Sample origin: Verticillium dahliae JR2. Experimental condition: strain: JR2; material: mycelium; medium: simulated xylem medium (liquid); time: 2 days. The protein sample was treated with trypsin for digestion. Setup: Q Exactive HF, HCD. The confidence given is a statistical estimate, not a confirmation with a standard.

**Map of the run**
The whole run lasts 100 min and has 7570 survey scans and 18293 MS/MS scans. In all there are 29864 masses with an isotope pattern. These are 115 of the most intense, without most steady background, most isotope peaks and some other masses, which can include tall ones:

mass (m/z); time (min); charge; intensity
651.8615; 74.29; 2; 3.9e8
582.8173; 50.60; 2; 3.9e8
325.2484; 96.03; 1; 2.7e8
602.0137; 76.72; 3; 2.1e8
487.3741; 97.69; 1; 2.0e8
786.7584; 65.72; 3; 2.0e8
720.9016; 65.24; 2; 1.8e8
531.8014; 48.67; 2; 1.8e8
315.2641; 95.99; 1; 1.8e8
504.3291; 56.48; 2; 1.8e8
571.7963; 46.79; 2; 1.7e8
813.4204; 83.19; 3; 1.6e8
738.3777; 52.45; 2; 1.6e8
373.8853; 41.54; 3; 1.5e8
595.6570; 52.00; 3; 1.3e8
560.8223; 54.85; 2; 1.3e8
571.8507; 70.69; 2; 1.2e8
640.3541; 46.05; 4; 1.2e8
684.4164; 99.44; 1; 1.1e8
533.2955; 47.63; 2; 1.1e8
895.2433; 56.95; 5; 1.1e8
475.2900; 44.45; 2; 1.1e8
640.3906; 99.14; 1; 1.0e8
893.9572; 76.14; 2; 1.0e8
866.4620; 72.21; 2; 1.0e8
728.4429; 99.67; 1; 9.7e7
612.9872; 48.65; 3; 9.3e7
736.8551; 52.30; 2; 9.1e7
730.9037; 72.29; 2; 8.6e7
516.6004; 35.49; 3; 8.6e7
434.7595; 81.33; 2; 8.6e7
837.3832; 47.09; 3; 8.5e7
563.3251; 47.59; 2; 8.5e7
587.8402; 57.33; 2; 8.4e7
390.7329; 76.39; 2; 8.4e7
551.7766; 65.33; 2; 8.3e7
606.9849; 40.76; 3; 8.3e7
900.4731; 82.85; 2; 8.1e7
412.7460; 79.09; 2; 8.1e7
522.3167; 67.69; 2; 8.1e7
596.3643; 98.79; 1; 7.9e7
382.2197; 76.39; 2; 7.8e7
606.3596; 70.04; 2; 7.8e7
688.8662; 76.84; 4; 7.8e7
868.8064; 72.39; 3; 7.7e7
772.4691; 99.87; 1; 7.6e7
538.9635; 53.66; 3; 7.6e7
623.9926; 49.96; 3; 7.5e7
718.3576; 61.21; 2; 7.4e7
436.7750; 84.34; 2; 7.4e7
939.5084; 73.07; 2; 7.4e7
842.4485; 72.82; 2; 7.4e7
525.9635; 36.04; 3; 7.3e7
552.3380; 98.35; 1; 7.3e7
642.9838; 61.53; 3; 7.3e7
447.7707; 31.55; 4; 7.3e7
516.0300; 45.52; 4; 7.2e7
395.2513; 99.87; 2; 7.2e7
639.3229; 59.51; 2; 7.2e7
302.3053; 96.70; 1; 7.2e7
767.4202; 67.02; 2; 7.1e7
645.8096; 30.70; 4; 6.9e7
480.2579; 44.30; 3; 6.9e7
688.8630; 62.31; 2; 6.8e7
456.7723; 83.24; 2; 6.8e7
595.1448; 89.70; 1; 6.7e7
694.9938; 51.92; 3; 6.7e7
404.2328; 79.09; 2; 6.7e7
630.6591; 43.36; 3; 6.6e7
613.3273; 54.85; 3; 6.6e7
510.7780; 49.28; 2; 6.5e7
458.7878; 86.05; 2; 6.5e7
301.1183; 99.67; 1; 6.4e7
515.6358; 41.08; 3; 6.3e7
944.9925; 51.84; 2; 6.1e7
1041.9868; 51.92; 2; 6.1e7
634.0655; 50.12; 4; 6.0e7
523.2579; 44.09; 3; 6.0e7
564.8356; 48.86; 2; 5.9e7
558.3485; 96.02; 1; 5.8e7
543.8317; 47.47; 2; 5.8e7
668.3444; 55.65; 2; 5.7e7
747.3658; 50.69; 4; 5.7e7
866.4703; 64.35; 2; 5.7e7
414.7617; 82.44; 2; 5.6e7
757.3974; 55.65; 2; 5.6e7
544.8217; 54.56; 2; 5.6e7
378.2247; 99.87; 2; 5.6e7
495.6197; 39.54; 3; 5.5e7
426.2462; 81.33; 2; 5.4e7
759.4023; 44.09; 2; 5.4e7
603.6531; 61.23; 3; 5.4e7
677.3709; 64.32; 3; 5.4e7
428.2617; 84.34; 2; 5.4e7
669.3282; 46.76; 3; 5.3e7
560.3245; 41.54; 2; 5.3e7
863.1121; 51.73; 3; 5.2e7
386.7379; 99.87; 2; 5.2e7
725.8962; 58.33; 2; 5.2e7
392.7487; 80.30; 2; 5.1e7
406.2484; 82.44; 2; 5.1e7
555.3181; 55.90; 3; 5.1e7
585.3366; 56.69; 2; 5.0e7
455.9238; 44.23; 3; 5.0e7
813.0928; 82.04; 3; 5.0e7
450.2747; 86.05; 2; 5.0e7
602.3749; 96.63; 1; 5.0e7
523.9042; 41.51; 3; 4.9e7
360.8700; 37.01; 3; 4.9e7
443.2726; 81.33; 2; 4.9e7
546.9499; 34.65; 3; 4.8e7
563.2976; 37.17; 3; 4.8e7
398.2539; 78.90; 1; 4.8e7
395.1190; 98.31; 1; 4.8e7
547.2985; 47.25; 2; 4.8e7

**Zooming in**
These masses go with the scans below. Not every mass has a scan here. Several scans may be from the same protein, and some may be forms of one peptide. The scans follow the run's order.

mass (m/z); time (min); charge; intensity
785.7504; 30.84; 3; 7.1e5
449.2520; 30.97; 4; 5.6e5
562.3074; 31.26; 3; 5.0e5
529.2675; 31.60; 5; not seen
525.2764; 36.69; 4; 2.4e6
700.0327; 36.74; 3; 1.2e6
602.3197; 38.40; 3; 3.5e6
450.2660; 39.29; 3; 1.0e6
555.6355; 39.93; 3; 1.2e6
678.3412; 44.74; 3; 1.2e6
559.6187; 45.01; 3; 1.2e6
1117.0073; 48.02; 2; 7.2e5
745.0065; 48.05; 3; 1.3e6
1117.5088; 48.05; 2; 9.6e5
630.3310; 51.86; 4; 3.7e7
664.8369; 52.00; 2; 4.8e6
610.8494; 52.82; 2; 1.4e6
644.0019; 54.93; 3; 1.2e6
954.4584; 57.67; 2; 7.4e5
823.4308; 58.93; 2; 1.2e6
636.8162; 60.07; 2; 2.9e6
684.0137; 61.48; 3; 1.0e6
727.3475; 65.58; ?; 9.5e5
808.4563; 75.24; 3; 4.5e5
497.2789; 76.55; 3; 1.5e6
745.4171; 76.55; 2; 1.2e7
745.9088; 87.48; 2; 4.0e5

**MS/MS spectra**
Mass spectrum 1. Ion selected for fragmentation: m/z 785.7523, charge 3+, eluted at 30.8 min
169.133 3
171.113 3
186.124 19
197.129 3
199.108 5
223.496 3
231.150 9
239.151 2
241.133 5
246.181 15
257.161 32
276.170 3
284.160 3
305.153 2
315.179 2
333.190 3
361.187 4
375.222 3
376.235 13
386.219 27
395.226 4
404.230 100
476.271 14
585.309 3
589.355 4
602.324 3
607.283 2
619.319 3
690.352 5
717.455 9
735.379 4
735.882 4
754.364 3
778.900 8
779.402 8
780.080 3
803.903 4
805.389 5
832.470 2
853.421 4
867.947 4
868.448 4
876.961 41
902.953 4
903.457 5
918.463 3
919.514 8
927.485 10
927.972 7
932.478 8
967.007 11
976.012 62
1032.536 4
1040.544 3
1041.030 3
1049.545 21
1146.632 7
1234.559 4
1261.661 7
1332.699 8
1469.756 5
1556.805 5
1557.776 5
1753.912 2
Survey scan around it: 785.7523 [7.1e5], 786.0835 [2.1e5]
Proposed peptide: AGKFPTPVSHADNLSDKITEVK at M+1 (0.99)
From: Ribosomal protein (BJF96_g1783, A0A2J8DSQ3)
Fragment assignments:
ion	m/z
int(PV-28)	169.133
int(PT-28)	171.113
int(GK)	186.124
int(PV)	197.129
int(PT)	199.108
b3-18	239.151
y2	246.181
b3	257.161
int(KF)	276.170
int(PVS)	284.160
int(GKF)	333.190
y3	375.222
a4	376.235
b4-18	386.219
int(PTPV)	395.226
b4	404.230
y4	476.271
b6-17	585.309
y5	589.355
b6	602.324
int(PVSHAD)	607.283
int(PTPVSH)	619.319
y6	717.455
y13(2+)	735.379
y13(2+) isotope	735.882
y14(2+)	778.900
y14(2+) isotope	779.402
y7	832.470
y16-18(2+)	867.947
b9-17	868.448
y16(2+)	876.961
y8	919.514
y17(2+)	927.485
y18-18(2+)	967.007
y18(2+)	976.012
y19-18(2+)	1040.544
y19-17(2+)	1041.030
y19(2+)	1049.545
y10	1146.632
y11	1261.661
y12	1332.699
y13	1469.756
y14	1556.805

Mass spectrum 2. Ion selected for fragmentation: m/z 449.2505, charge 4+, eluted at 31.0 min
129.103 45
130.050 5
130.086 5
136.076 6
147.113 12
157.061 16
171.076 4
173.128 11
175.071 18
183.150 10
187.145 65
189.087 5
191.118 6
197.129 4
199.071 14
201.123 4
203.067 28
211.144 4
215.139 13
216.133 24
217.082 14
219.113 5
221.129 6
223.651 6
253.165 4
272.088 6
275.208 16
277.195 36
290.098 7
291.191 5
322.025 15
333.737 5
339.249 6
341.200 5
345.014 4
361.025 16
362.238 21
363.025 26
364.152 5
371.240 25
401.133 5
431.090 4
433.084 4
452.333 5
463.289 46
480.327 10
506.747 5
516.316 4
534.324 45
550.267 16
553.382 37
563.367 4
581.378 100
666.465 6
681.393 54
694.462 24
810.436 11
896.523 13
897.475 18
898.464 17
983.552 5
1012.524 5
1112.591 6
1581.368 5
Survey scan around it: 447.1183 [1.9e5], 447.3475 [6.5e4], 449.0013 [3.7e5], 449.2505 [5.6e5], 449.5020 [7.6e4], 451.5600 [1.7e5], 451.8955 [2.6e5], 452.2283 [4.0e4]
Proposed peptide: TLRPLLSDSEFATSKK at M+1 (0.99)
From: Carnitine O-acetyltransferase, mitochondrial (VDGE_09045, A0A444S5P3)
Fragment assignments:
ion	m/z
y1-18	129.103
y1-17	130.086
y1	147.113
int(TS-18)	171.076
int(LS-28)	173.128
int(SD-28)	175.071
int(PL-28)	183.150
a2	187.145
int(TS)	189.087
int(FA-28)	191.118
b2-18	197.129
int(SE-18)	199.071
int(LS)	201.123
int(SD)	203.067
int(PL)	211.144
b2	215.139
int(SK)	216.133
int(SE)	217.082
int(FA)	219.113
int(SDS-18)	272.088
y2	275.208
int(SDS)	290.098
b5(2+)	291.191
y6(2+)	341.200
y3	362.238
int(SEF)	364.152
b3	371.240
y4	463.289
int(LRPL)	480.327
y9(2+)	506.747
y5-18	516.316
y5	534.324
y10(2+)	550.267
a5	553.382
b5-18	563.367
b5	581.378
a6	666.465
y6	681.393
b6	694.462
y7	810.436
b8	896.523
y8	897.475
b9	983.552
b10	1112.591

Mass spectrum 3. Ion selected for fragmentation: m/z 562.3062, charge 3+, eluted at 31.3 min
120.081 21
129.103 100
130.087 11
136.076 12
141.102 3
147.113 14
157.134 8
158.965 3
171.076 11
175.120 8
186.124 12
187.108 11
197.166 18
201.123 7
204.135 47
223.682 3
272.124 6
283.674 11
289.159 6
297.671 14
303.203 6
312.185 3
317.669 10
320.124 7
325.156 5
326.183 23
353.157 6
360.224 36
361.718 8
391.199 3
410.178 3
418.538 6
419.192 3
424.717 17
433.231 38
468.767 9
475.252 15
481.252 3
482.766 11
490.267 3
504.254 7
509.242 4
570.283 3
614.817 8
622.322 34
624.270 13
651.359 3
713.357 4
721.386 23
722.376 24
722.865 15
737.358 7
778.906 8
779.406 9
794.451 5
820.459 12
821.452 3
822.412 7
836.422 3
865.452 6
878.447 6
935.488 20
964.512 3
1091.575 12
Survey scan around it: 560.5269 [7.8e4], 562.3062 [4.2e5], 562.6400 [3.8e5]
Proposed peptide: KITGGHGVDVVFDGVGK (0.99)
From: Probable quinone oxidoreductase (BJF96_g8850, A0A2J8EYR9)
Fragment assignments:
ion	m/z
F immonium	120.081
y1-18	129.103
y1-17	130.087
y1	147.113
y2-18	186.124
y2-17	187.108
y2	204.135
int(GVD)	272.124
b6-17(2+)	289.159
b6(2+)	297.671
y3	303.203
b7-17(2+)	317.669
int(FDG)	320.124
b7(2+)	326.183
int(TGGH)	353.157
y4	360.224
int(VFDG)	419.192
b9-17(2+)	424.717
b9(2+)	433.231
y5	475.252
b10(2+)	482.766
y12(2+)	614.817
y6	622.322
b7	651.359
y15-18(2+)	713.357
y7	721.386
y16(2+)	778.906
y16(2+) isotope	779.406
y8	820.459
b9	865.452
y9	935.488
b10	964.512
y11	1091.575

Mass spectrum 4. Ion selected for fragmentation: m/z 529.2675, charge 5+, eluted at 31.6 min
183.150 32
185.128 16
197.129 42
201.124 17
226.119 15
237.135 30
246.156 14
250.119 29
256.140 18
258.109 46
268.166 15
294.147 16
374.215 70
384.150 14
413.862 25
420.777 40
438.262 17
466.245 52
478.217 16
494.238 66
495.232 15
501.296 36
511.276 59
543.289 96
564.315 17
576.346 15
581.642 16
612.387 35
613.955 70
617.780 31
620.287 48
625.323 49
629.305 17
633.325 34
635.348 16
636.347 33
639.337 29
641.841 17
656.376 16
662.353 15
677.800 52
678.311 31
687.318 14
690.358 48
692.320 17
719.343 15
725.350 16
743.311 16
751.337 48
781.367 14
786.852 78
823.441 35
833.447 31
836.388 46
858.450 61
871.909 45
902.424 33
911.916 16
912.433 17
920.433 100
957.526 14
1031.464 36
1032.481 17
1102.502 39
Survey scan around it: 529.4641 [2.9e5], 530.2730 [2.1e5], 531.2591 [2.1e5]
Proposed peptide: LGAEVHPVPAVAFDHAENYNHQAR (0.99)
From: Cysteine synthase 1 (BJF96_g3152, A0A2J8C8U2)
Fragment assignments:
ion	m/z
int(PV)	197.129
int(VH)	237.135
y2	246.156
y4(2+)	256.140
int(GAE)	258.109
int(VPA)	268.166
y3	374.215
y10(3+)	413.862
y4	511.276
y16(3+)	613.955
y10(2+)	620.287
y5	625.323
y11(2+)	677.800
y12(2+)	751.337
y13(2+)	786.852
y14(2+)	836.388
y15(2+)	871.909
y7	902.424
y16-17(2+)	911.916
y16(2+)	920.433
y8	1031.464
y9	1102.502

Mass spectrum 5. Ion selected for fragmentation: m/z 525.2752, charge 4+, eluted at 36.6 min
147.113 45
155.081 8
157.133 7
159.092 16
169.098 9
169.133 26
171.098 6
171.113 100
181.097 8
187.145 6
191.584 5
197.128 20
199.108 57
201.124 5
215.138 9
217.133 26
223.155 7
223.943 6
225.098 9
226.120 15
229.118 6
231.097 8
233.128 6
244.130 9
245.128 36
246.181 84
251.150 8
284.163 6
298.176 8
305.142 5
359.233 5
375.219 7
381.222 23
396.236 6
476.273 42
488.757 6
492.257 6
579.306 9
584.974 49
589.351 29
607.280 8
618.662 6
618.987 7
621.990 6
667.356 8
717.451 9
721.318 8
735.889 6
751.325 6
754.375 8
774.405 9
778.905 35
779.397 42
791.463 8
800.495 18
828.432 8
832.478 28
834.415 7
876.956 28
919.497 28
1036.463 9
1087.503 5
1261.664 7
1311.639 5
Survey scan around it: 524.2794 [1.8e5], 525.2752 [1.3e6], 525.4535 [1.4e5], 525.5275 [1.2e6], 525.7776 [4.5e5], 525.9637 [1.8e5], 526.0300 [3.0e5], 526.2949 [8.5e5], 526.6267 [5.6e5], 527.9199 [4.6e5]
Proposed peptide: FPTPVSHADNLSDKITEVK (0.99)
From: Ribosomal protein (BJF96_g1783, A0A2J8DSQ3)
Fragment assignments:
ion	m/z
y1	147.113
int(PV-28)	169.133
int(PT-28)	171.113
int(PT-18)	181.097
int(IT-28)	187.145
int(PV)	197.128
int(PT)	199.108
int(LS)	201.124
int(IT)	215.138
a2	217.133
int(SH)	225.098
int(EV)	229.118
int(TE)	231.097
int(DK)	244.130
b2	245.128
y2	246.181
int(PVS)	284.163
int(TPV)	298.176
y6(2+)	359.233
y3	375.219
y4	476.273
int(PVSHA)	492.257
y16(3+)	584.974
y5	589.351
int(PVSHAD)	607.280
y17(3+)	618.662
y6	717.451
y14(2+)	778.905
y15(2+)	828.432
y7	832.478
y16(2+)	876.956
y8	919.497
y11	1261.664

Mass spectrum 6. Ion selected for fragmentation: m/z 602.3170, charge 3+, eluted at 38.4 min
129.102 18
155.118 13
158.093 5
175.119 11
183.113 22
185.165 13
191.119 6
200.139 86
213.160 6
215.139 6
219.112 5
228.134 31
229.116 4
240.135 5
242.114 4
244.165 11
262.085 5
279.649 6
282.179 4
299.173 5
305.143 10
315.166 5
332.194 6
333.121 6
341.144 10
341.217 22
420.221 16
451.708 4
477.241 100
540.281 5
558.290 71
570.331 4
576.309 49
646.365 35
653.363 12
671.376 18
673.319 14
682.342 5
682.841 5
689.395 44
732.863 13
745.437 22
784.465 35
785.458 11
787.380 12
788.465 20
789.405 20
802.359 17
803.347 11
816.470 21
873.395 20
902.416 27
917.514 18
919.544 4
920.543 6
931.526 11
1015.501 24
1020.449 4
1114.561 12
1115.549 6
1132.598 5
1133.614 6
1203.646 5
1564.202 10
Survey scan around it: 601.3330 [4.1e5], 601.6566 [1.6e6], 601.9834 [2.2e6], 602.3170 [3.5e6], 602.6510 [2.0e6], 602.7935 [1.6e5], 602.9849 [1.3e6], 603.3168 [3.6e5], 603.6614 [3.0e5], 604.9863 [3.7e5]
Proposed peptide: NLLTC[Carbamidomethyl]ASQTAVSAANRK (0.99)
From: Succinate dehydrogenase [ubiquinone] flavoprotein subunit, mitochondrial (BJF96_g2083, A0A2J8F223)
Fragment assignments:
ion	m/z
y1-18	129.102
a2	200.139
b2	228.134
y6-17(2+)	315.166
int(TC[Carbamidomethyl]A)	333.121
b3	341.217
y11-17(2+)	558.290
y6	646.365
y13(2+)	682.342
y13(2+) isotope	682.841
y14(2+)	732.863
y7	745.437
y15(2+)	789.405
y8	816.470
y9	917.514
y11	1132.598
y12	1203.646
Likely also present: VEKSEVDDIVLVGGSTR (3+, m/z 601.65): y1 175.119, b2 229.116, y4 420.221, y5 477.241, y6 576.309, y7 689.395, b7 787.380, y8 788.465, b8 902.416, b10 1114.561

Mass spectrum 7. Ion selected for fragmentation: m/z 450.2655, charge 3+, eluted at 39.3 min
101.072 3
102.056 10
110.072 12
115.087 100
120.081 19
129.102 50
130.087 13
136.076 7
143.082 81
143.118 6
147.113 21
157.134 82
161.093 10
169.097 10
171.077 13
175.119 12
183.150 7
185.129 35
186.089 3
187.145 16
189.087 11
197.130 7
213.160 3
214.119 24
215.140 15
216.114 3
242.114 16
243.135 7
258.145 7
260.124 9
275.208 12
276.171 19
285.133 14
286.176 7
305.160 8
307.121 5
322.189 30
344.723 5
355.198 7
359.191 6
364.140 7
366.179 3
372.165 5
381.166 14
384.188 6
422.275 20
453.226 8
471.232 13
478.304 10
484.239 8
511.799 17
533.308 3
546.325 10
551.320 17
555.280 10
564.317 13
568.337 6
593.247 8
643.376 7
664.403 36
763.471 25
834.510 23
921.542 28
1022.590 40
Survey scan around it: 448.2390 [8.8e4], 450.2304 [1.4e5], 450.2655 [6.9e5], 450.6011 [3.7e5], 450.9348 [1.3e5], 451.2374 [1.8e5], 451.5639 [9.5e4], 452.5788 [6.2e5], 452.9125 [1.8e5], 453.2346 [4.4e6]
Proposed peptide: AAAITSAVLEFKK (0.99)
From: Carnitine O-acetyltransferase, mitochondrial (VDGE_09045, A0A444S5P3)
Fragment assignments:
ion	m/z
E immonium	102.056
a2	115.087
F immonium	120.081
y1-18	129.102
y1-17	130.087
b2	143.082
y1	147.113
int(AI-28)	157.134
int(TS-28)	161.093
int(TS-18)	171.077
int(AI)	185.129
int(IT-28)	187.145
int(TS)	189.087
int(IT-18)	197.130
int(VL)	213.160
b3	214.119
int(IT)	215.140
int(TSA-18)	242.114
int(LE)	243.135
int(SAV)	258.145
int(TSA)	260.124
y2	275.208
int(FK)	276.171
int(AIT)	286.176
int(TSAV)	359.191
y3	422.275
y9(2+)	511.799
y4-18	533.308
y4	551.320
y10(2+)	568.337
y5	664.403
y6	763.471
y7	834.510
y8	921.542
y9	1022.590

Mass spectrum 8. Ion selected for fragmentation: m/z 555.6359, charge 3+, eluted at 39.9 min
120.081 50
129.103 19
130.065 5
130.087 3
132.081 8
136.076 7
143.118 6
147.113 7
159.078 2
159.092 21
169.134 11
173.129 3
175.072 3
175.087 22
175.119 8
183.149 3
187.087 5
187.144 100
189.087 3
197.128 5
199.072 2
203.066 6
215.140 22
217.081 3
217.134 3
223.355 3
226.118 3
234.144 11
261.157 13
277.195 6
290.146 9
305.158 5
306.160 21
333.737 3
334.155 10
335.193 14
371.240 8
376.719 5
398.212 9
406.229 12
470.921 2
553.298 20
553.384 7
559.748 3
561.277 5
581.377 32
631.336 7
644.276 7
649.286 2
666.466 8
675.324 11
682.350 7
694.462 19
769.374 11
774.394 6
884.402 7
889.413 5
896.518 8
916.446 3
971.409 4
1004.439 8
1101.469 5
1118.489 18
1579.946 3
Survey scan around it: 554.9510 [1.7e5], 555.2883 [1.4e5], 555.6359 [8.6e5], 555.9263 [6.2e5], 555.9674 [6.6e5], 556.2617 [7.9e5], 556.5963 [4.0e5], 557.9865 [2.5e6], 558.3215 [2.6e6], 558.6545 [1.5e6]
Proposed peptide: TLRPLLSDSEFATSK (0.99)
From: Carnitine O-acetyltransferase, mitochondrial (VDGE_09045, A0A444S5P3)
Fragment assignments:
ion	m/z
F immonium	120.081
y1-18	129.103
y1-17	130.087
y1	147.113
int(SD-28)	175.072
a2	187.144
int(TS)	189.087
b2-18	197.128
int(SE-18)	199.072
int(SD)	203.066
b2	215.140
int(SE)	217.081
y2	234.144
y3	335.193
b3	371.240
y4	406.229
y5	553.298
a5	553.384
b5	581.377
a6	666.466
b6	694.462
y7	769.374
y8	884.402
b8	896.518

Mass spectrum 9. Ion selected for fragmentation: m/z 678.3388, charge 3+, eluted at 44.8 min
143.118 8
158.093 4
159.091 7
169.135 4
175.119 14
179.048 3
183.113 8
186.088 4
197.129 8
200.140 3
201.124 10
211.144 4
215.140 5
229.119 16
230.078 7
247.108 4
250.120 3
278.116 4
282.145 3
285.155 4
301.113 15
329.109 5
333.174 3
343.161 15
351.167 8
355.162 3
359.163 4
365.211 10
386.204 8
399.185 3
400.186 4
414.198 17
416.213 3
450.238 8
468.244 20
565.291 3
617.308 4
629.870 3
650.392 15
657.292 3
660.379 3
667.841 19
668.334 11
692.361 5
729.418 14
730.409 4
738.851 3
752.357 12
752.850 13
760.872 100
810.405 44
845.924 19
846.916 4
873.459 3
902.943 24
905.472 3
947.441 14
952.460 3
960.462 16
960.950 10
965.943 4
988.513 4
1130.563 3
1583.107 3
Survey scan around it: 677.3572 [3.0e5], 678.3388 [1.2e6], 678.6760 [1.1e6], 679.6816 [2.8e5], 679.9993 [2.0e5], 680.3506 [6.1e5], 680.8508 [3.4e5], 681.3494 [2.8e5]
Proposed peptide: LDNAVWTNQFDNVANRR (0.99)
From: Cysteine synthase 1 (BJF96_g3152, A0A2J8C8U2)
Fragment assignments:
ion	m/z
y1-17	158.093
W immonium	159.091
y1	175.119
int(NA)	186.088
a2	201.124
b2	229.119
int(DN)	230.078
int(NAV)	285.155
int(DNA)	301.113
b3	343.161
y6(2+)	365.211
a4	386.204
int(DNAV)	400.186
b4	414.198
y10(2+)	617.308
y11(2+)	667.841
y6	729.418
y12-17(2+)	752.357
y12(2+)	760.872
y13(2+)	810.405
y14(2+)	845.924
y15(2+)	902.943
y16(2+)	960.462

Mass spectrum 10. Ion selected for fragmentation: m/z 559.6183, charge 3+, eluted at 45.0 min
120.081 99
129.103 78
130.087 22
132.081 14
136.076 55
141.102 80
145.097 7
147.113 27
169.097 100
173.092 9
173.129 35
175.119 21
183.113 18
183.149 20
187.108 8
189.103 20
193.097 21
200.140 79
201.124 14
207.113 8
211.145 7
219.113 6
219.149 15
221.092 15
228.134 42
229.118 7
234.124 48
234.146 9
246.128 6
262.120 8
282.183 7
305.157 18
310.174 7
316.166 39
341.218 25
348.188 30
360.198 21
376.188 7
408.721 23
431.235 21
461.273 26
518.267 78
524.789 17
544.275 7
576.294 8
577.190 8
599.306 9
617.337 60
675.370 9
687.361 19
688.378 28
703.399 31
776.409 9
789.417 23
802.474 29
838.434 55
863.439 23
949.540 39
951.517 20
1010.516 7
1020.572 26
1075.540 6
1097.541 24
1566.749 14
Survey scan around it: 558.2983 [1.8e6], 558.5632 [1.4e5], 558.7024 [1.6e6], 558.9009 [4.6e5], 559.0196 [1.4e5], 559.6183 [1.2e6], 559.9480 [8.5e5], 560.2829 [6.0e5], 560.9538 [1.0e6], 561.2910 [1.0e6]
Against scan 6, the neutral mass is about 128.10 Da lighter. The peaks in common include that scan's b2 and b3. Moved by the same mass: that scan's y6 to 518.267 (y5 here), y7 to 617.337 (y6 here), y8 to 688.378 (y7 here), y9 to 789.417 (y8 here), y12 to 1075.540 (y11 here).
Proposed peptide: NLLTC[Carbamidomethyl]ASQTAVSAANR (0.99)
From: Succinate dehydrogenase [ubiquinone] flavoprotein subunit, mitochondrial (BJF96_g2083, A0A2J8F223)
Fragment assignments:
ion	m/z
y1	175.119
a2	200.140
b2	228.134
b3	341.218
y3	360.198
y4	431.235
y5	518.267
y6	617.337
y7	688.378
y8	789.417
y11	1075.540

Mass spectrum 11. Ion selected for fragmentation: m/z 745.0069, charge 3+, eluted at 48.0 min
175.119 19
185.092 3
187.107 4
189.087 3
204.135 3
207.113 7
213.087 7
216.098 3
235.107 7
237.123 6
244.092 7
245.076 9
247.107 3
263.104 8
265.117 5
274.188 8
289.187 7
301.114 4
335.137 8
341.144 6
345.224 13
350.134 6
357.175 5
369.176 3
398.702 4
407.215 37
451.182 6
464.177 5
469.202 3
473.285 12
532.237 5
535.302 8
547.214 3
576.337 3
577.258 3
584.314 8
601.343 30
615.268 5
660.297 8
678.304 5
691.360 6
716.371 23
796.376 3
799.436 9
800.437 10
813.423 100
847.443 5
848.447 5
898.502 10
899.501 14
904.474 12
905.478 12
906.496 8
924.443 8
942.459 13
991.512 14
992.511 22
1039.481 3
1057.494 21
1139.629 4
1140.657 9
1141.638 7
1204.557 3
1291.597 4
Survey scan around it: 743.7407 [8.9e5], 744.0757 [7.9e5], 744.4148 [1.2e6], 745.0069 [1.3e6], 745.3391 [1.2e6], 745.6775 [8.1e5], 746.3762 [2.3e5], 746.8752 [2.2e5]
Proposed peptide: YGNELTYTSFDEPDQQAVR (0.99)
From: Endonuclease/exonuclease/phosphatase domain-containing protein (BJF96_g9246, A0A2J8FC20)
Fragment assignments:
ion	m/z
y1	175.119
int(PD-28)	185.092
int(TS)	189.087
int(SF-28)	207.113
int(PD)	213.087
int(NE-28)	216.098
int(SF)	235.107
int(TY-28)	237.123
int(NE)	244.092
int(DE)	245.076
int(TY-18)	247.107
int(FD)	263.104
int(TY)	265.117
y2	274.188
int(GNE)	301.114
b3	335.137
int(PDQ)	341.144
y3	345.224
int(SFD)	350.134
int(NEL)	357.175
y7-17(2+)	398.702
y7(2+)	407.215
int(TSFD)	451.182
b4	464.177
int(PDQQ)	469.202
y4	473.285
b5	577.258
y5-17	584.314
y5	601.343
b6-18	660.297
b6	678.304
y6	716.371
y7	813.423
y8-18	924.443
y8	942.459
y9-18	1039.481
y9	1057.494
y10	1204.557
y11	1291.597

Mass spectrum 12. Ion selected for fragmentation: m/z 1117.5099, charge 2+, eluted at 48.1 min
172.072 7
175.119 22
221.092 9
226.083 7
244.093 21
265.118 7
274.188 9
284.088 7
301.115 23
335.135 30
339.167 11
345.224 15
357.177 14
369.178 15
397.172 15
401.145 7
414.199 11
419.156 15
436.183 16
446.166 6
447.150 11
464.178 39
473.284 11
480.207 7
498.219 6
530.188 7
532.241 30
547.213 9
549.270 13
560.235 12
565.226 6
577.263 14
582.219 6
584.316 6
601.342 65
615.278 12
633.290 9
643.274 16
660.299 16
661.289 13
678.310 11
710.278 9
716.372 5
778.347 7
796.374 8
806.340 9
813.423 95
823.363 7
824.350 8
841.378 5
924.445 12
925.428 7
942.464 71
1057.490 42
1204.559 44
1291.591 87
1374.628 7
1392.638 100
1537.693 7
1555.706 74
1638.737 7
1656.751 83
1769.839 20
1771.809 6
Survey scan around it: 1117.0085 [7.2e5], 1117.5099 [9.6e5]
Proposed peptide: YGNELTYTSFDEPDQQAVR at M+1 (0.99)
From: Endonuclease/exonuclease/phosphatase domain-containing protein (BJF96_g9246, A0A2J8FC20)
Fragment assignments:
ion	m/z
int(GN)	172.072
y1	175.119
b2	221.092
int(NE-18)	226.083
int(NE)	244.093
int(TY)	265.118
y2	274.188
int(GNE)	301.115
b3	335.135
int(NEL-18)	339.167
y3	345.224
int(NEL)	357.177
int(GNEL)	414.199
a4	436.183
b4-18	446.166
b4-17	447.150
b4	464.178
y4	473.284
a5	549.270
b5-17	560.235
b5	577.263
y5-17	584.316
y5	601.342
b6-18	660.299
b6-17	661.289
b6	678.310
y6	716.372
y7	813.423
b7-18	823.363
b7-17	824.350
b7	841.378
y8	942.464
y9	1057.490
y10	1204.559
y11	1291.591
y12-18	1374.628
y12	1392.638
y13-18	1537.693
y13	1555.706
y14-18	1638.737
y14	1656.751
y15	1769.839

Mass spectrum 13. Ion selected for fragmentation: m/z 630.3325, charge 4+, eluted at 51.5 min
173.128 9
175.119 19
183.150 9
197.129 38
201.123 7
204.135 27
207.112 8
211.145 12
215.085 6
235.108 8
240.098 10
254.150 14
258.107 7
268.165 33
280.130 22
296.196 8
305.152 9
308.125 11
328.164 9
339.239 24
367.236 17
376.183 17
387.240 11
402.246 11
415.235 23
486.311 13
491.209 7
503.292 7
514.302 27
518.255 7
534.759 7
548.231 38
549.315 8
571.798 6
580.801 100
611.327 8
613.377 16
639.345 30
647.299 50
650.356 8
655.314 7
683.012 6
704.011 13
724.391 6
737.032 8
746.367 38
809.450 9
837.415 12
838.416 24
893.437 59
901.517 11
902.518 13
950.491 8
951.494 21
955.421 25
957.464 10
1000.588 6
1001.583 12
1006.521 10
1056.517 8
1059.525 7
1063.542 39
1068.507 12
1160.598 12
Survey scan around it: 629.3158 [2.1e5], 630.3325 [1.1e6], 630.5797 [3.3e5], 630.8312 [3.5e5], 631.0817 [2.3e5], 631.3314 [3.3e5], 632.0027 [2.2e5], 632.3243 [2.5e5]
Proposed peptide: LPVVPRPGM[Oxidation]TLC[Carbamidomethyl]ILGDQHDIDR (0.85); or LPVVPRP[Oxidation]GMTLC[Carbamidomethyl]ILGDQHDIDR (0.05)
From: Ribosomal protein (BJF96_g1783, A0A2J8DSQ3)
Fragment assignments under the best match:
ion	m/z
y1	175.119
a2	183.150
b2	211.145
y5(2+)	328.164
y4	518.255
y9(2+)	534.759
y5	655.314
y18(3+)	704.011
y19(3+)	737.032
y8	955.421
b10-64	1000.588
y9	1068.507

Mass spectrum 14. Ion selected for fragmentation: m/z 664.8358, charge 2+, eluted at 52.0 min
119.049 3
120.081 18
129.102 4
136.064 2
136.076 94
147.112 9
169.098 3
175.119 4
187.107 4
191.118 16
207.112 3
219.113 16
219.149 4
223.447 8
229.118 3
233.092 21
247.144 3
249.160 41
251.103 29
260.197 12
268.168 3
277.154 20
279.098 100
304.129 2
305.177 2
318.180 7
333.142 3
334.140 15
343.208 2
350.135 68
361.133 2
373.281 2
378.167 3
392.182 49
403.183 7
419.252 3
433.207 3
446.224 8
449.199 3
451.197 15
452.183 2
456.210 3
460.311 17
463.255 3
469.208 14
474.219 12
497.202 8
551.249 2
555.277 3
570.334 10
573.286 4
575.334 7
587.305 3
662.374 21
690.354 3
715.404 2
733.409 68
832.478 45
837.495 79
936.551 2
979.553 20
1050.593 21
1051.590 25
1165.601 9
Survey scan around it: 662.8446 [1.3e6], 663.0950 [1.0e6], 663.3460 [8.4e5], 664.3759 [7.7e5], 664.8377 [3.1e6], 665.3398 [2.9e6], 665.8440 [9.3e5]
Proposed peptide: YDAFVASDSLIK (0.90)
From: Ribosomal protein (BJF96_g1783, A0A2J8DSQ3)
Fragment assignments:
ion	m/z
F immonium	120.081
y1-18	129.102
Y immonium	136.076
y1	147.112
int(AF-28)	191.118
int(AF)	219.113
int(FV-28)	219.149
int(FV)	247.144
a2	251.103
y2	260.197
b2	279.098
int(AFV)	318.180
int(DAF)	334.140
b3	350.135
int(ASDS)	361.133
y3	373.281
int(SDSL)	403.183
int(DAFV)	433.207
y4	460.311
a4	469.208
b4	497.202
y5	575.334
y6	662.374
y7-18	715.404
y7	733.409
y8	832.478
y9	979.553
y10	1050.593
y11	1165.601
Likely also present: YIDVPAVGGLPAR (2+, m/z 664.37): y1 175.119, b2 277.154, y3 343.208, b3 392.182, y6 570.334, y9 837.495, y11 1051.590

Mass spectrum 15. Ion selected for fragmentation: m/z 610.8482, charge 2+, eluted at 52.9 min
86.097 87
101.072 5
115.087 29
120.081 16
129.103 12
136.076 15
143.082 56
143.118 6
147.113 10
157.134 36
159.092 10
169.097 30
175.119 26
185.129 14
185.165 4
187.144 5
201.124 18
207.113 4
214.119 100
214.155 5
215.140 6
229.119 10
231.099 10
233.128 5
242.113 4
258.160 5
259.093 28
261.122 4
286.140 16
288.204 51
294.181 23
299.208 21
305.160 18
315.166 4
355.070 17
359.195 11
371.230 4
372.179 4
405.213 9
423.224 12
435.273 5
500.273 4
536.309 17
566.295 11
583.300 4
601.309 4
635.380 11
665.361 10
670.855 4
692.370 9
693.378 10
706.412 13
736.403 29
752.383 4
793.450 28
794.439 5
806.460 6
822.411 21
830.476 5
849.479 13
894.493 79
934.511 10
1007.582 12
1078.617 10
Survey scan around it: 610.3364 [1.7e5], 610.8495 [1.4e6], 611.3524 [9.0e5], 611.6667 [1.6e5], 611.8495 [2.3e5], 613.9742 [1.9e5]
Against scan 7, the neutral mass is about 128.09 Da lighter. Shared peaks include that scan's b2, b3 and y1. Moved by the same mass: that scan's y3 to 294.181 (y2 here), y4 to 423.224 (y3 here), y5 to 536.309 (y4 here), y6 to 635.380 (y5 here), y7 to 706.412 (y6 here).
Proposed peptide: AAAITSAVLEFK (0.99)
From: Carnitine O-acetyltransferase, mitochondrial (VDGE_09045, A0A444S5P3)
Fragment assignments:
ion	m/z
L/I immonium	86.097
a2	115.087
F immonium	120.081
y1-18	129.103
b2	143.082
y1	147.113
int(AI-28)	157.134
int(AI)	185.129
int(IT-28)	187.144
b3	214.119
int(IT)	215.140
y2	294.181
int(TSAV)	359.195
int(SAVL)	371.230
y3-18	405.213
y3	423.224
y4	536.309
y5	635.380
y6	706.412
y7	793.450
y8	894.493
y9	1007.582
y10	1078.617

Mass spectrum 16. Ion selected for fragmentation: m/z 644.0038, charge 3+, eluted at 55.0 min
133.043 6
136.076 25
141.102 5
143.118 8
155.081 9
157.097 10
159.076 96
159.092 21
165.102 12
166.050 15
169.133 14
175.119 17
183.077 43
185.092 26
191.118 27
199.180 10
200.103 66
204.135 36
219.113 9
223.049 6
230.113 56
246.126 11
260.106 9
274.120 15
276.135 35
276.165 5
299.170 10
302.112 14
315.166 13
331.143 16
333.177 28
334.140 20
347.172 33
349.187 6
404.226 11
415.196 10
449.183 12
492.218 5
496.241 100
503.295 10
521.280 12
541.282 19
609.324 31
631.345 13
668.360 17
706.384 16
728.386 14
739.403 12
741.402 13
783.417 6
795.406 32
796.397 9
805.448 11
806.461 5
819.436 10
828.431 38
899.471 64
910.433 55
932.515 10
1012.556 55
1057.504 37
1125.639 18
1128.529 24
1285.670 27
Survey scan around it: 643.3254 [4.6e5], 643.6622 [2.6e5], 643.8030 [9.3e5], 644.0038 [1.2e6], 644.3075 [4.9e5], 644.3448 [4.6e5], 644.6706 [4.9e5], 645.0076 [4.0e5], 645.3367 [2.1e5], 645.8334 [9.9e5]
Proposed peptide: AQFQAVC[Carbamidomethyl]IIASSLHQTR (0.99)
From: Vacuolar protein sorting-associated protein 35 (BJF96_g7708, A0A2J8BVZ7)
Fragment assignments:
ion	m/z
C(cam) immonium	133.043
y1	175.119
b2-17	183.077
b2	200.103
y2	276.165
int(QAV)	299.170
int(AVC[Carbamidomethyl])	331.143
b3	347.172
y3	404.226
y4	541.282
y13(2+)	728.386
y6	741.402
y14-18(2+)	783.417
y7	828.431
y8	899.471
y9	1012.556
y10	1125.639
y11	1285.670

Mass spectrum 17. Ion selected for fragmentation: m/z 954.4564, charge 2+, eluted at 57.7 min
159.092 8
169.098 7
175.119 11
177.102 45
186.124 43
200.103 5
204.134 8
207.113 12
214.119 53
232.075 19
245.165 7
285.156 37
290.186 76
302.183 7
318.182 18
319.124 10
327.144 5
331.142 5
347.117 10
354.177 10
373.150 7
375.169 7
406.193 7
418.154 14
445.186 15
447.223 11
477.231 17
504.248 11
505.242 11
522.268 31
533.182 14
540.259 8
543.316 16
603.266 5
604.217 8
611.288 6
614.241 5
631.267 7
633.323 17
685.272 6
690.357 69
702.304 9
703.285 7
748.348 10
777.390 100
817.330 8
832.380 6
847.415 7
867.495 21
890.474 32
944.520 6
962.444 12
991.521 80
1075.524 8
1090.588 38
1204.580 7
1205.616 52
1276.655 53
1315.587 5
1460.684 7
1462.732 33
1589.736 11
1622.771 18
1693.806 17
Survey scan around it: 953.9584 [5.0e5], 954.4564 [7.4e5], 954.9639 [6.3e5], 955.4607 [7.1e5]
Proposed peptide: NVAC[Carbamidomethyl]WADVTISPAPSYR at M+1 (0.90)
Fragment assignments:
ion	m/z
W immonium	159.092
int(PA)	169.098
y1	175.119
a2	186.124
b2	214.119
int(AC[Carbamidomethyl])	232.075
b3	285.156
int(C[Carbamidomethyl]W-28)	319.124
int(VAC[Carbamidomethyl])	331.142
int(C[Carbamidomethyl]W)	347.117
int(WAD)	373.150
int(AC[Carbamidomethyl]W)	418.154
b4	445.186
y4-17	505.242
y4	522.268
int(C[Carbamidomethyl]WAD)	533.182
b5-17	614.241
b5	631.267
b6-17	685.272
y6	690.357
b6	702.304
y7	777.390
b7	817.330
y8	890.474
y9	991.521
y10	1090.588
y11	1205.616
y12	1276.655
y13	1462.732
y14	1622.771
y15	1693.806

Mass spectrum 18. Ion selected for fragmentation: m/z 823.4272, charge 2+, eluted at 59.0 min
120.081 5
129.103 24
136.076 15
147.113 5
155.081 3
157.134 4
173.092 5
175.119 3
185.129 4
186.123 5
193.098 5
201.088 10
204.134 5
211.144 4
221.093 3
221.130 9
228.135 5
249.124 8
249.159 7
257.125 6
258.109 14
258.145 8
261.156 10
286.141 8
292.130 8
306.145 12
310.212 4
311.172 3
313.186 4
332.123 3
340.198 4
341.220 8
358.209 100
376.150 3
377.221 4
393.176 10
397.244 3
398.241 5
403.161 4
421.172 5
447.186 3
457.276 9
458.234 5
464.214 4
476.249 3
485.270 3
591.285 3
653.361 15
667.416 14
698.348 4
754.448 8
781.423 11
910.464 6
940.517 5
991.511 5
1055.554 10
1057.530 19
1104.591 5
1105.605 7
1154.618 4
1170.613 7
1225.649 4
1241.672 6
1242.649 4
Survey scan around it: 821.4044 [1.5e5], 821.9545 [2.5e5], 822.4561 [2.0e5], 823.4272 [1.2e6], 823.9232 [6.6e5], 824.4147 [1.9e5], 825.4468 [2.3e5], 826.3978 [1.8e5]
Proposed peptide: TFGVAIFEGAPASGPPK (0.99)
From: Pectate lyase (BJF96_g3552, A0AA44WP29)
Fragment assignments:
ion	m/z
F immonium	120.081
y1-18	129.103
y1	147.113
a2	221.130
int(GVA)	228.135
b2	249.124
int(EGA)	258.109
b3	306.145
y3	341.220
y4	398.241
b5-18	458.234
b5	476.249
y5	485.270
y7	653.361
y9	781.423
y10	910.464
y11	1057.530
y12	1170.613
y13	1241.672

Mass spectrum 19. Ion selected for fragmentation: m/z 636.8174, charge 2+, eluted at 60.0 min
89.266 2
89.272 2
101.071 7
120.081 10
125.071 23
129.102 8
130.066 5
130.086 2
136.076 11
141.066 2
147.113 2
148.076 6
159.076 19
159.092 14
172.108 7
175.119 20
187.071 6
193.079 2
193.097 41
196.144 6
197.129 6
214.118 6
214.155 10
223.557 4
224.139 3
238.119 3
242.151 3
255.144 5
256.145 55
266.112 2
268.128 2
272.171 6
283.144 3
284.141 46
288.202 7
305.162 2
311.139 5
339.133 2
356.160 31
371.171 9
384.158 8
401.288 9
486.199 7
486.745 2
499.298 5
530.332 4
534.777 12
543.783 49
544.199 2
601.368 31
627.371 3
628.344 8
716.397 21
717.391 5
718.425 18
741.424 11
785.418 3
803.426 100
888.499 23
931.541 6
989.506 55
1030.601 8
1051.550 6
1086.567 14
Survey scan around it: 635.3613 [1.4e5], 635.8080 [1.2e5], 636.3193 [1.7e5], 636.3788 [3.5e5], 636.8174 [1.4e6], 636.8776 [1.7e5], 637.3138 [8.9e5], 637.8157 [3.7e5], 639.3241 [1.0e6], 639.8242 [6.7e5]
Proposed peptide: DAPWSDAELLR (0.99)
From: Carnitine O-acetyltransferase, mitochondrial (VDGE_09045, A0A444S5P3)
Fragment assignments:
ion	m/z
a2	159.076
W immonium	159.092
y1	175.119
b2	187.071
int(PW-28)	256.145
b3-18	266.112
int(PW)	284.141
y2	288.202
int(PWS)	371.171
y3	401.288
int(PWSD)	486.199
y8-17(2+)	486.745
y4	530.332
y9-18(2+)	534.777
y9(2+)	543.783
y5	601.368
y6	716.397
y7-18	785.418
y7	803.426
y8	989.506
y9	1086.567

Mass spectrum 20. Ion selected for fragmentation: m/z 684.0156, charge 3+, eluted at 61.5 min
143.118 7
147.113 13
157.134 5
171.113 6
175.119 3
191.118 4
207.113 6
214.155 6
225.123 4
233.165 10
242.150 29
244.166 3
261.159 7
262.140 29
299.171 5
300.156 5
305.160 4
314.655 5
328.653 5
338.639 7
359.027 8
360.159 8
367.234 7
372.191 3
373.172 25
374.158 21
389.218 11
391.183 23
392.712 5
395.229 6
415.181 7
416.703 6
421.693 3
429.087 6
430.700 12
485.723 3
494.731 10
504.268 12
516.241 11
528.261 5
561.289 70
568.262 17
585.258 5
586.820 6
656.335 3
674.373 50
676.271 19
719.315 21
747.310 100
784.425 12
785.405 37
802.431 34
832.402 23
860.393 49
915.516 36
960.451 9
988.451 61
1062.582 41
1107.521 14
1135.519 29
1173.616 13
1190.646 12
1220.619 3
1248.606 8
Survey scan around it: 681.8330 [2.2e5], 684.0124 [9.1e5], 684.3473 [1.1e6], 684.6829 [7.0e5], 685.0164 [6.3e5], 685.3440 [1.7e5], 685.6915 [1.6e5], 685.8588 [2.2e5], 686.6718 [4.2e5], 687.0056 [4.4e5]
Proposed peptide: TREEC[Carbamidomethyl]ALQFLQLGIEDK (0.99)
From: Carnitine O-acetyltransferase, mitochondrial (VDGE_09045, A0A444S5P3)
Fragment assignments:
ion	m/z
int(LG-28)	143.118
y1	147.113
int(LG)	171.113
int(LQ-28)	214.155
int(FL-28)	233.165
int(LQ)	242.150
int(FL)	261.159
y2	262.140
int(QLG)	299.171
int(GIE)	300.156
b5(2+)	338.639
y3-18	373.172
b6(2+)	374.158
int(LQF)	389.218
y3	391.183
y7-18(2+)	392.712
int(GIED)	415.181
b7-18(2+)	421.693
b7(2+)	430.700
b8-18(2+)	485.723
b8(2+)	494.731
y4	504.268
b4	516.241
y5	561.289
b9(2+)	568.262
y10-18(2+)	586.820
y6	674.373
b5	676.271
a6	719.315
b6	747.310
y7-18	784.425
y7-17	785.405
y7	802.431
a7	832.402
b7	860.393
y8	915.516
a8	960.451
b8	988.451
y9	1062.582
a9	1107.521
b9	1135.519
y10-17	1173.616
y10	1190.646
b10	1248.606

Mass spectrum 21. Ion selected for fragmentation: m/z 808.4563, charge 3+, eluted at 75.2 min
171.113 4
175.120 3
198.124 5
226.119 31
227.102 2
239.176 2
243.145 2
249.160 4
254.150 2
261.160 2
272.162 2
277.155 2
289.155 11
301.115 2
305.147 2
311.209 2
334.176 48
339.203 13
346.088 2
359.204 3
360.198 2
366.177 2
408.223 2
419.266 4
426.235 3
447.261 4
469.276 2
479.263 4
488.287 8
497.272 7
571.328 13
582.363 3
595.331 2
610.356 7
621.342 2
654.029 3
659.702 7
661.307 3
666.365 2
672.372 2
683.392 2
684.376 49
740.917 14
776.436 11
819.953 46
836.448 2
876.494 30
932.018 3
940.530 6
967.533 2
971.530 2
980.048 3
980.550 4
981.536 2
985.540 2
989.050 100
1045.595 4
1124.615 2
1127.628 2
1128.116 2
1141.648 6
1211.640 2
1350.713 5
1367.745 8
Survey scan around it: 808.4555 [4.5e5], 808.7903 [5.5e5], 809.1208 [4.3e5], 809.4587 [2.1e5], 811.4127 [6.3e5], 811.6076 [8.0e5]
Proposed peptide: GLYLPQISALPEPTFLAPRPSR (0.99)
From: Pyruvate dehydrogenase complex protein X component (VDGE_06414, A0A444RM54)
Fragment assignments:
ion	m/z
b2	171.113
y1	175.120
int(PQ-28)	198.124
int(PQ)	226.119
int(PE)	227.102
int(LY-28)	249.160
int(ISA-18)	254.150
int(FL)	261.160
int(ISA)	272.162
int(LY)	277.155
b3	334.176
int(LPQ)	339.203
y3	359.204
a4	419.266
int(PQIS)	426.235
b4	447.261
int(PQISA)	497.272
y10(2+)	571.328
y5-17	595.331
int(PQISAL)	610.356
y6-17	666.365
b6	672.372
y6	683.392
y12(2+)	684.376
y13(2+)	740.917
y14(2+)	776.436
y15(2+)	819.953
y16(2+)	876.494
y17-17(2+)	932.018
y17(2+)	940.530
y18-18(2+)	980.048
y18-18(2+) isotope	980.550
y18(2+)	989.050
y19(2+)	1045.595
y10-17	1124.615
y10	1141.648
y12-17	1350.713
y12	1367.745

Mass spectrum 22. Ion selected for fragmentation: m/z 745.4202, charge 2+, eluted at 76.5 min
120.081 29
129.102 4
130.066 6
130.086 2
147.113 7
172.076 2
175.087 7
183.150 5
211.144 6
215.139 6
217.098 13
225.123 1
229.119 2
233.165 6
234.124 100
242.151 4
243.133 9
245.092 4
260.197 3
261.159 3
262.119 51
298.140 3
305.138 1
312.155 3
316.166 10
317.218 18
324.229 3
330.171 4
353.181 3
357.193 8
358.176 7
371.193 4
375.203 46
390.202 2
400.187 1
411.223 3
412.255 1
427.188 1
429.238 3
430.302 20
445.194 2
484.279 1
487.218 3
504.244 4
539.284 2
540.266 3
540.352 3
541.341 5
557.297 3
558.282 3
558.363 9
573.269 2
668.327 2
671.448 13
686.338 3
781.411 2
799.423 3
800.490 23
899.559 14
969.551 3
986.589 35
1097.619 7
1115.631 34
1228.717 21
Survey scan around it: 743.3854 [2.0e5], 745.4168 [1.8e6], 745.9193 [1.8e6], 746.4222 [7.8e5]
Proposed peptide: NFLESVELQIGLK (0.99)
From: Ribosomal protein (BJF96_g1783, A0A2J8DSQ3)
Fragment assignments:
ion	m/z
F immonium	120.081
y1-18	129.102
y1-17	130.086
y1	147.113
int(LE-28)	215.139
int(LE-18)	225.123
int(VE)	229.119
int(FL-28)	233.165
a2	234.124
int(LQ)	242.151
int(LE)	243.133
b2-17	245.092
y2	260.197
int(FL)	261.159
b2	262.119
y3	317.218
int(ELQ-18)	353.181
b3-18	357.193
b3-17	358.176
int(ELQ)	371.193
b3	375.203
int(FLE)	390.202
int(LQIG)	412.255
y4	430.302
int(ESVE)	445.194
int(ELQI)	484.279
b4-17	487.218
b4	504.244
y5	558.363
b5-18	573.269
y6	671.448
y7	800.490
y8	899.559
y9	986.589
y10-18	1097.619
y10	1115.631
y11	1228.717

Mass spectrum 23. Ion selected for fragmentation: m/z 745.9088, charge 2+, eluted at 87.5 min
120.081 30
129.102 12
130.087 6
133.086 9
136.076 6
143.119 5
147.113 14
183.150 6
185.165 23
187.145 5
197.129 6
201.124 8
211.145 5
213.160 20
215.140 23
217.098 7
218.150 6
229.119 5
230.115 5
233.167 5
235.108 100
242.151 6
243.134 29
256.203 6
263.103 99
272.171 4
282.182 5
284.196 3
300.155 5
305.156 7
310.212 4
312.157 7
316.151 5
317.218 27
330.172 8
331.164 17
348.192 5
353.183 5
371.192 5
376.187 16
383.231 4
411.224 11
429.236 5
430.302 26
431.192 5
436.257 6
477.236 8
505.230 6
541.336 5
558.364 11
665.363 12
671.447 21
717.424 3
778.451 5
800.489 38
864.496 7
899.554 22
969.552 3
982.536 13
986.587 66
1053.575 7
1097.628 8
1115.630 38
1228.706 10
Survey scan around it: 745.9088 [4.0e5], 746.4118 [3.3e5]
Against scan 22, the neutral mass is about 0.98 Da heavier. The peaks in common include scan 22's y4, y5, y6, y7, y8, y9, y10 and y11. Shifted by that mass: that scan's b2 to 263.103, b3 to 376.187, b4 to 505.230.
Proposed peptide: N[Deamidated]FLESVELQIGLK (0.98)
From: Ribosomal protein (BJF96_g1783, A0A2J8DSQ3)
Fragment assignments:
ion	m/z
F immonium	120.081
y1-18	129.102
y1-17	130.087
y1	147.113
int(VE-28)	201.124
int(LE-28)	215.140
int(VE)	229.119
a2	235.108
int(LQ)	242.151
int(LE)	243.134
b2	263.103
int(IGL)	284.196
int(ESV)	316.151
y3	317.218
a3	348.192
int(ELQ-18)	353.183
int(ELQ)	371.192
b3	376.187
int(LESV)	429.236
y4	430.302
a4	477.236
b4	505.230
y5-17	541.336
y5	558.364
y6	671.447
y7	800.489
y8	899.554
y9-17	969.552
y9	986.587
y10-18	1097.628
y10	1115.630
y11	1228.706

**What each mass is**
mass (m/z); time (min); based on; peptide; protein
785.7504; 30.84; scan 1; AGKFPTPVSHADNLSDKITEVK at M+1; Ribosomal protein (A0A2J8DSQ3)
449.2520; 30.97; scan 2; TLRPLLSDSEFATSKK at M+1; Carnitine O-acetyltransferase, mitochondrial (A0A444S5P3)
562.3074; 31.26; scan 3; KITGGHGVDVVFDGVGK; Probable quinone oxidoreductase (A0A2J8EYR9)
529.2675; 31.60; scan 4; LGAEVHPVPAVAFDHAENYNHQAR; Cysteine synthase 1 (A0A2J8C8U2)
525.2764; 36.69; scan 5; FPTPVSHADNLSDKITEVK; Ribosomal protein (A0A2J8DSQ3)
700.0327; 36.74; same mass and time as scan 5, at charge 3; FPTPVSHADNLSDKITEVK; Ribosomal protein (A0A2J8DSQ3)
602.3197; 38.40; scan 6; NLLTC[Carbamidomethyl]ASQTAVSAANRK; Succinate dehydrogenase [ubiquinone] flavoprotein subunit, mitochondrial (A0A2J8F223)
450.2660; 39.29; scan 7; AAAITSAVLEFKK; Carnitine O-acetyltransferase, mitochondrial (A0A444S5P3)
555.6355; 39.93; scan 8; TLRPLLSDSEFATSK; Carnitine O-acetyltransferase, mitochondrial (A0A444S5P3)
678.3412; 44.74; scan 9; LDNAVWTNQFDNVANRR; Cysteine synthase 1 (A0A2J8C8U2)
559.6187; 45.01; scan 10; NLLTC[Carbamidomethyl]ASQTAVSAANR; Succinate dehydrogenase [ubiquinone] flavoprotein subunit, mitochondrial (A0A2J8F223)
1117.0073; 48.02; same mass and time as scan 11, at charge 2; YGNELTYTSFDEPDQQAVR; Endonuclease/exonuclease/phosphatase domain-containing protein (A0A2J8FC20)
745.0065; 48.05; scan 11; YGNELTYTSFDEPDQQAVR; Endonuclease/exonuclease/phosphatase domain-containing protein (A0A2J8FC20)
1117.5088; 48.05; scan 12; YGNELTYTSFDEPDQQAVR at M+1; Endonuclease/exonuclease/phosphatase domain-containing protein (A0A2J8FC20)
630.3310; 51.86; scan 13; LPVVPRPGM[Oxidation]TLC[Carbamidomethyl]ILGDQHDIDR (site uncertain); Ribosomal protein (A0A2J8DSQ3)
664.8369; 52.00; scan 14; YDAFVASDSLIK; Ribosomal protein (A0A2J8DSQ3)
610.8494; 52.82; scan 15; AAAITSAVLEFK; Carnitine O-acetyltransferase, mitochondrial (A0A444S5P3)
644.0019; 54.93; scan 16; AQFQAVC[Carbamidomethyl]IIASSLHQTR; Vacuolar protein sorting-associated protein 35 (A0A2J8BVZ7)
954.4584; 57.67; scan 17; NVAC[Carbamidomethyl]WADVTISPAPSYR at M+1; -
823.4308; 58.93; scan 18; TFGVAIFEGAPASGPPK; Pectate lyase (A0AA44WP29)
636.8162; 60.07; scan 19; DAPWSDAELLR; Carnitine O-acetyltransferase, mitochondrial (A0A444S5P3)
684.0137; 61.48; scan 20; TREEC[Carbamidomethyl]ALQFLQLGIEDK; Carnitine O-acetyltransferase, mitochondrial (A0A444S5P3)
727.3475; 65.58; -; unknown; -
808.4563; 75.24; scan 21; GLYLPQISALPEPTFLAPRPSR; Pyruvate dehydrogenase complex protein X component (A0A444RM54)
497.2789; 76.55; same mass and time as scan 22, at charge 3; NFLESVELQIGLK; Ribosomal protein (A0A2J8DSQ3)
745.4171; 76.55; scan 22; NFLESVELQIGLK; Ribosomal protein (A0A2J8DSQ3)
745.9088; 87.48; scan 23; N[Deamidated]FLESVELQIGLK; Ribosomal protein (A0A2J8DSQ3)

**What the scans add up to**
- Scans 1, 5, 13, 14, 22 and 23: 5 peptides of Ribosomal protein (BJF96_g1783, A0A2J8DSQ3). These scans cover residues 27-39, 55-76, 107-118 and 131-152 of its 217 residues.
- Scans 2, 7, 8, 15, 19 and 20: 6 peptides of Carnitine O-acetyltransferase, mitochondrial (VDGE_09045, A0A444S5P3). These scans cover residues 409-419, 442-458, 806-821 and 892-904 of its 1366 residues.
- Scans 4 and 9: 2 peptides of Cysteine synthase 1 (BJF96_g3152, A0A2J8C8U2). These scans cover residues 139-162 and 168-184 of its 371 residues.
- Scans 6 and 10: 2 peptides of Succinate dehydrogenase [ubiquinone] flavoprotein subunit, mitochondrial (BJF96_g2083, A0A2J8F223). These scans cover residues 571-587 of its 648 residues.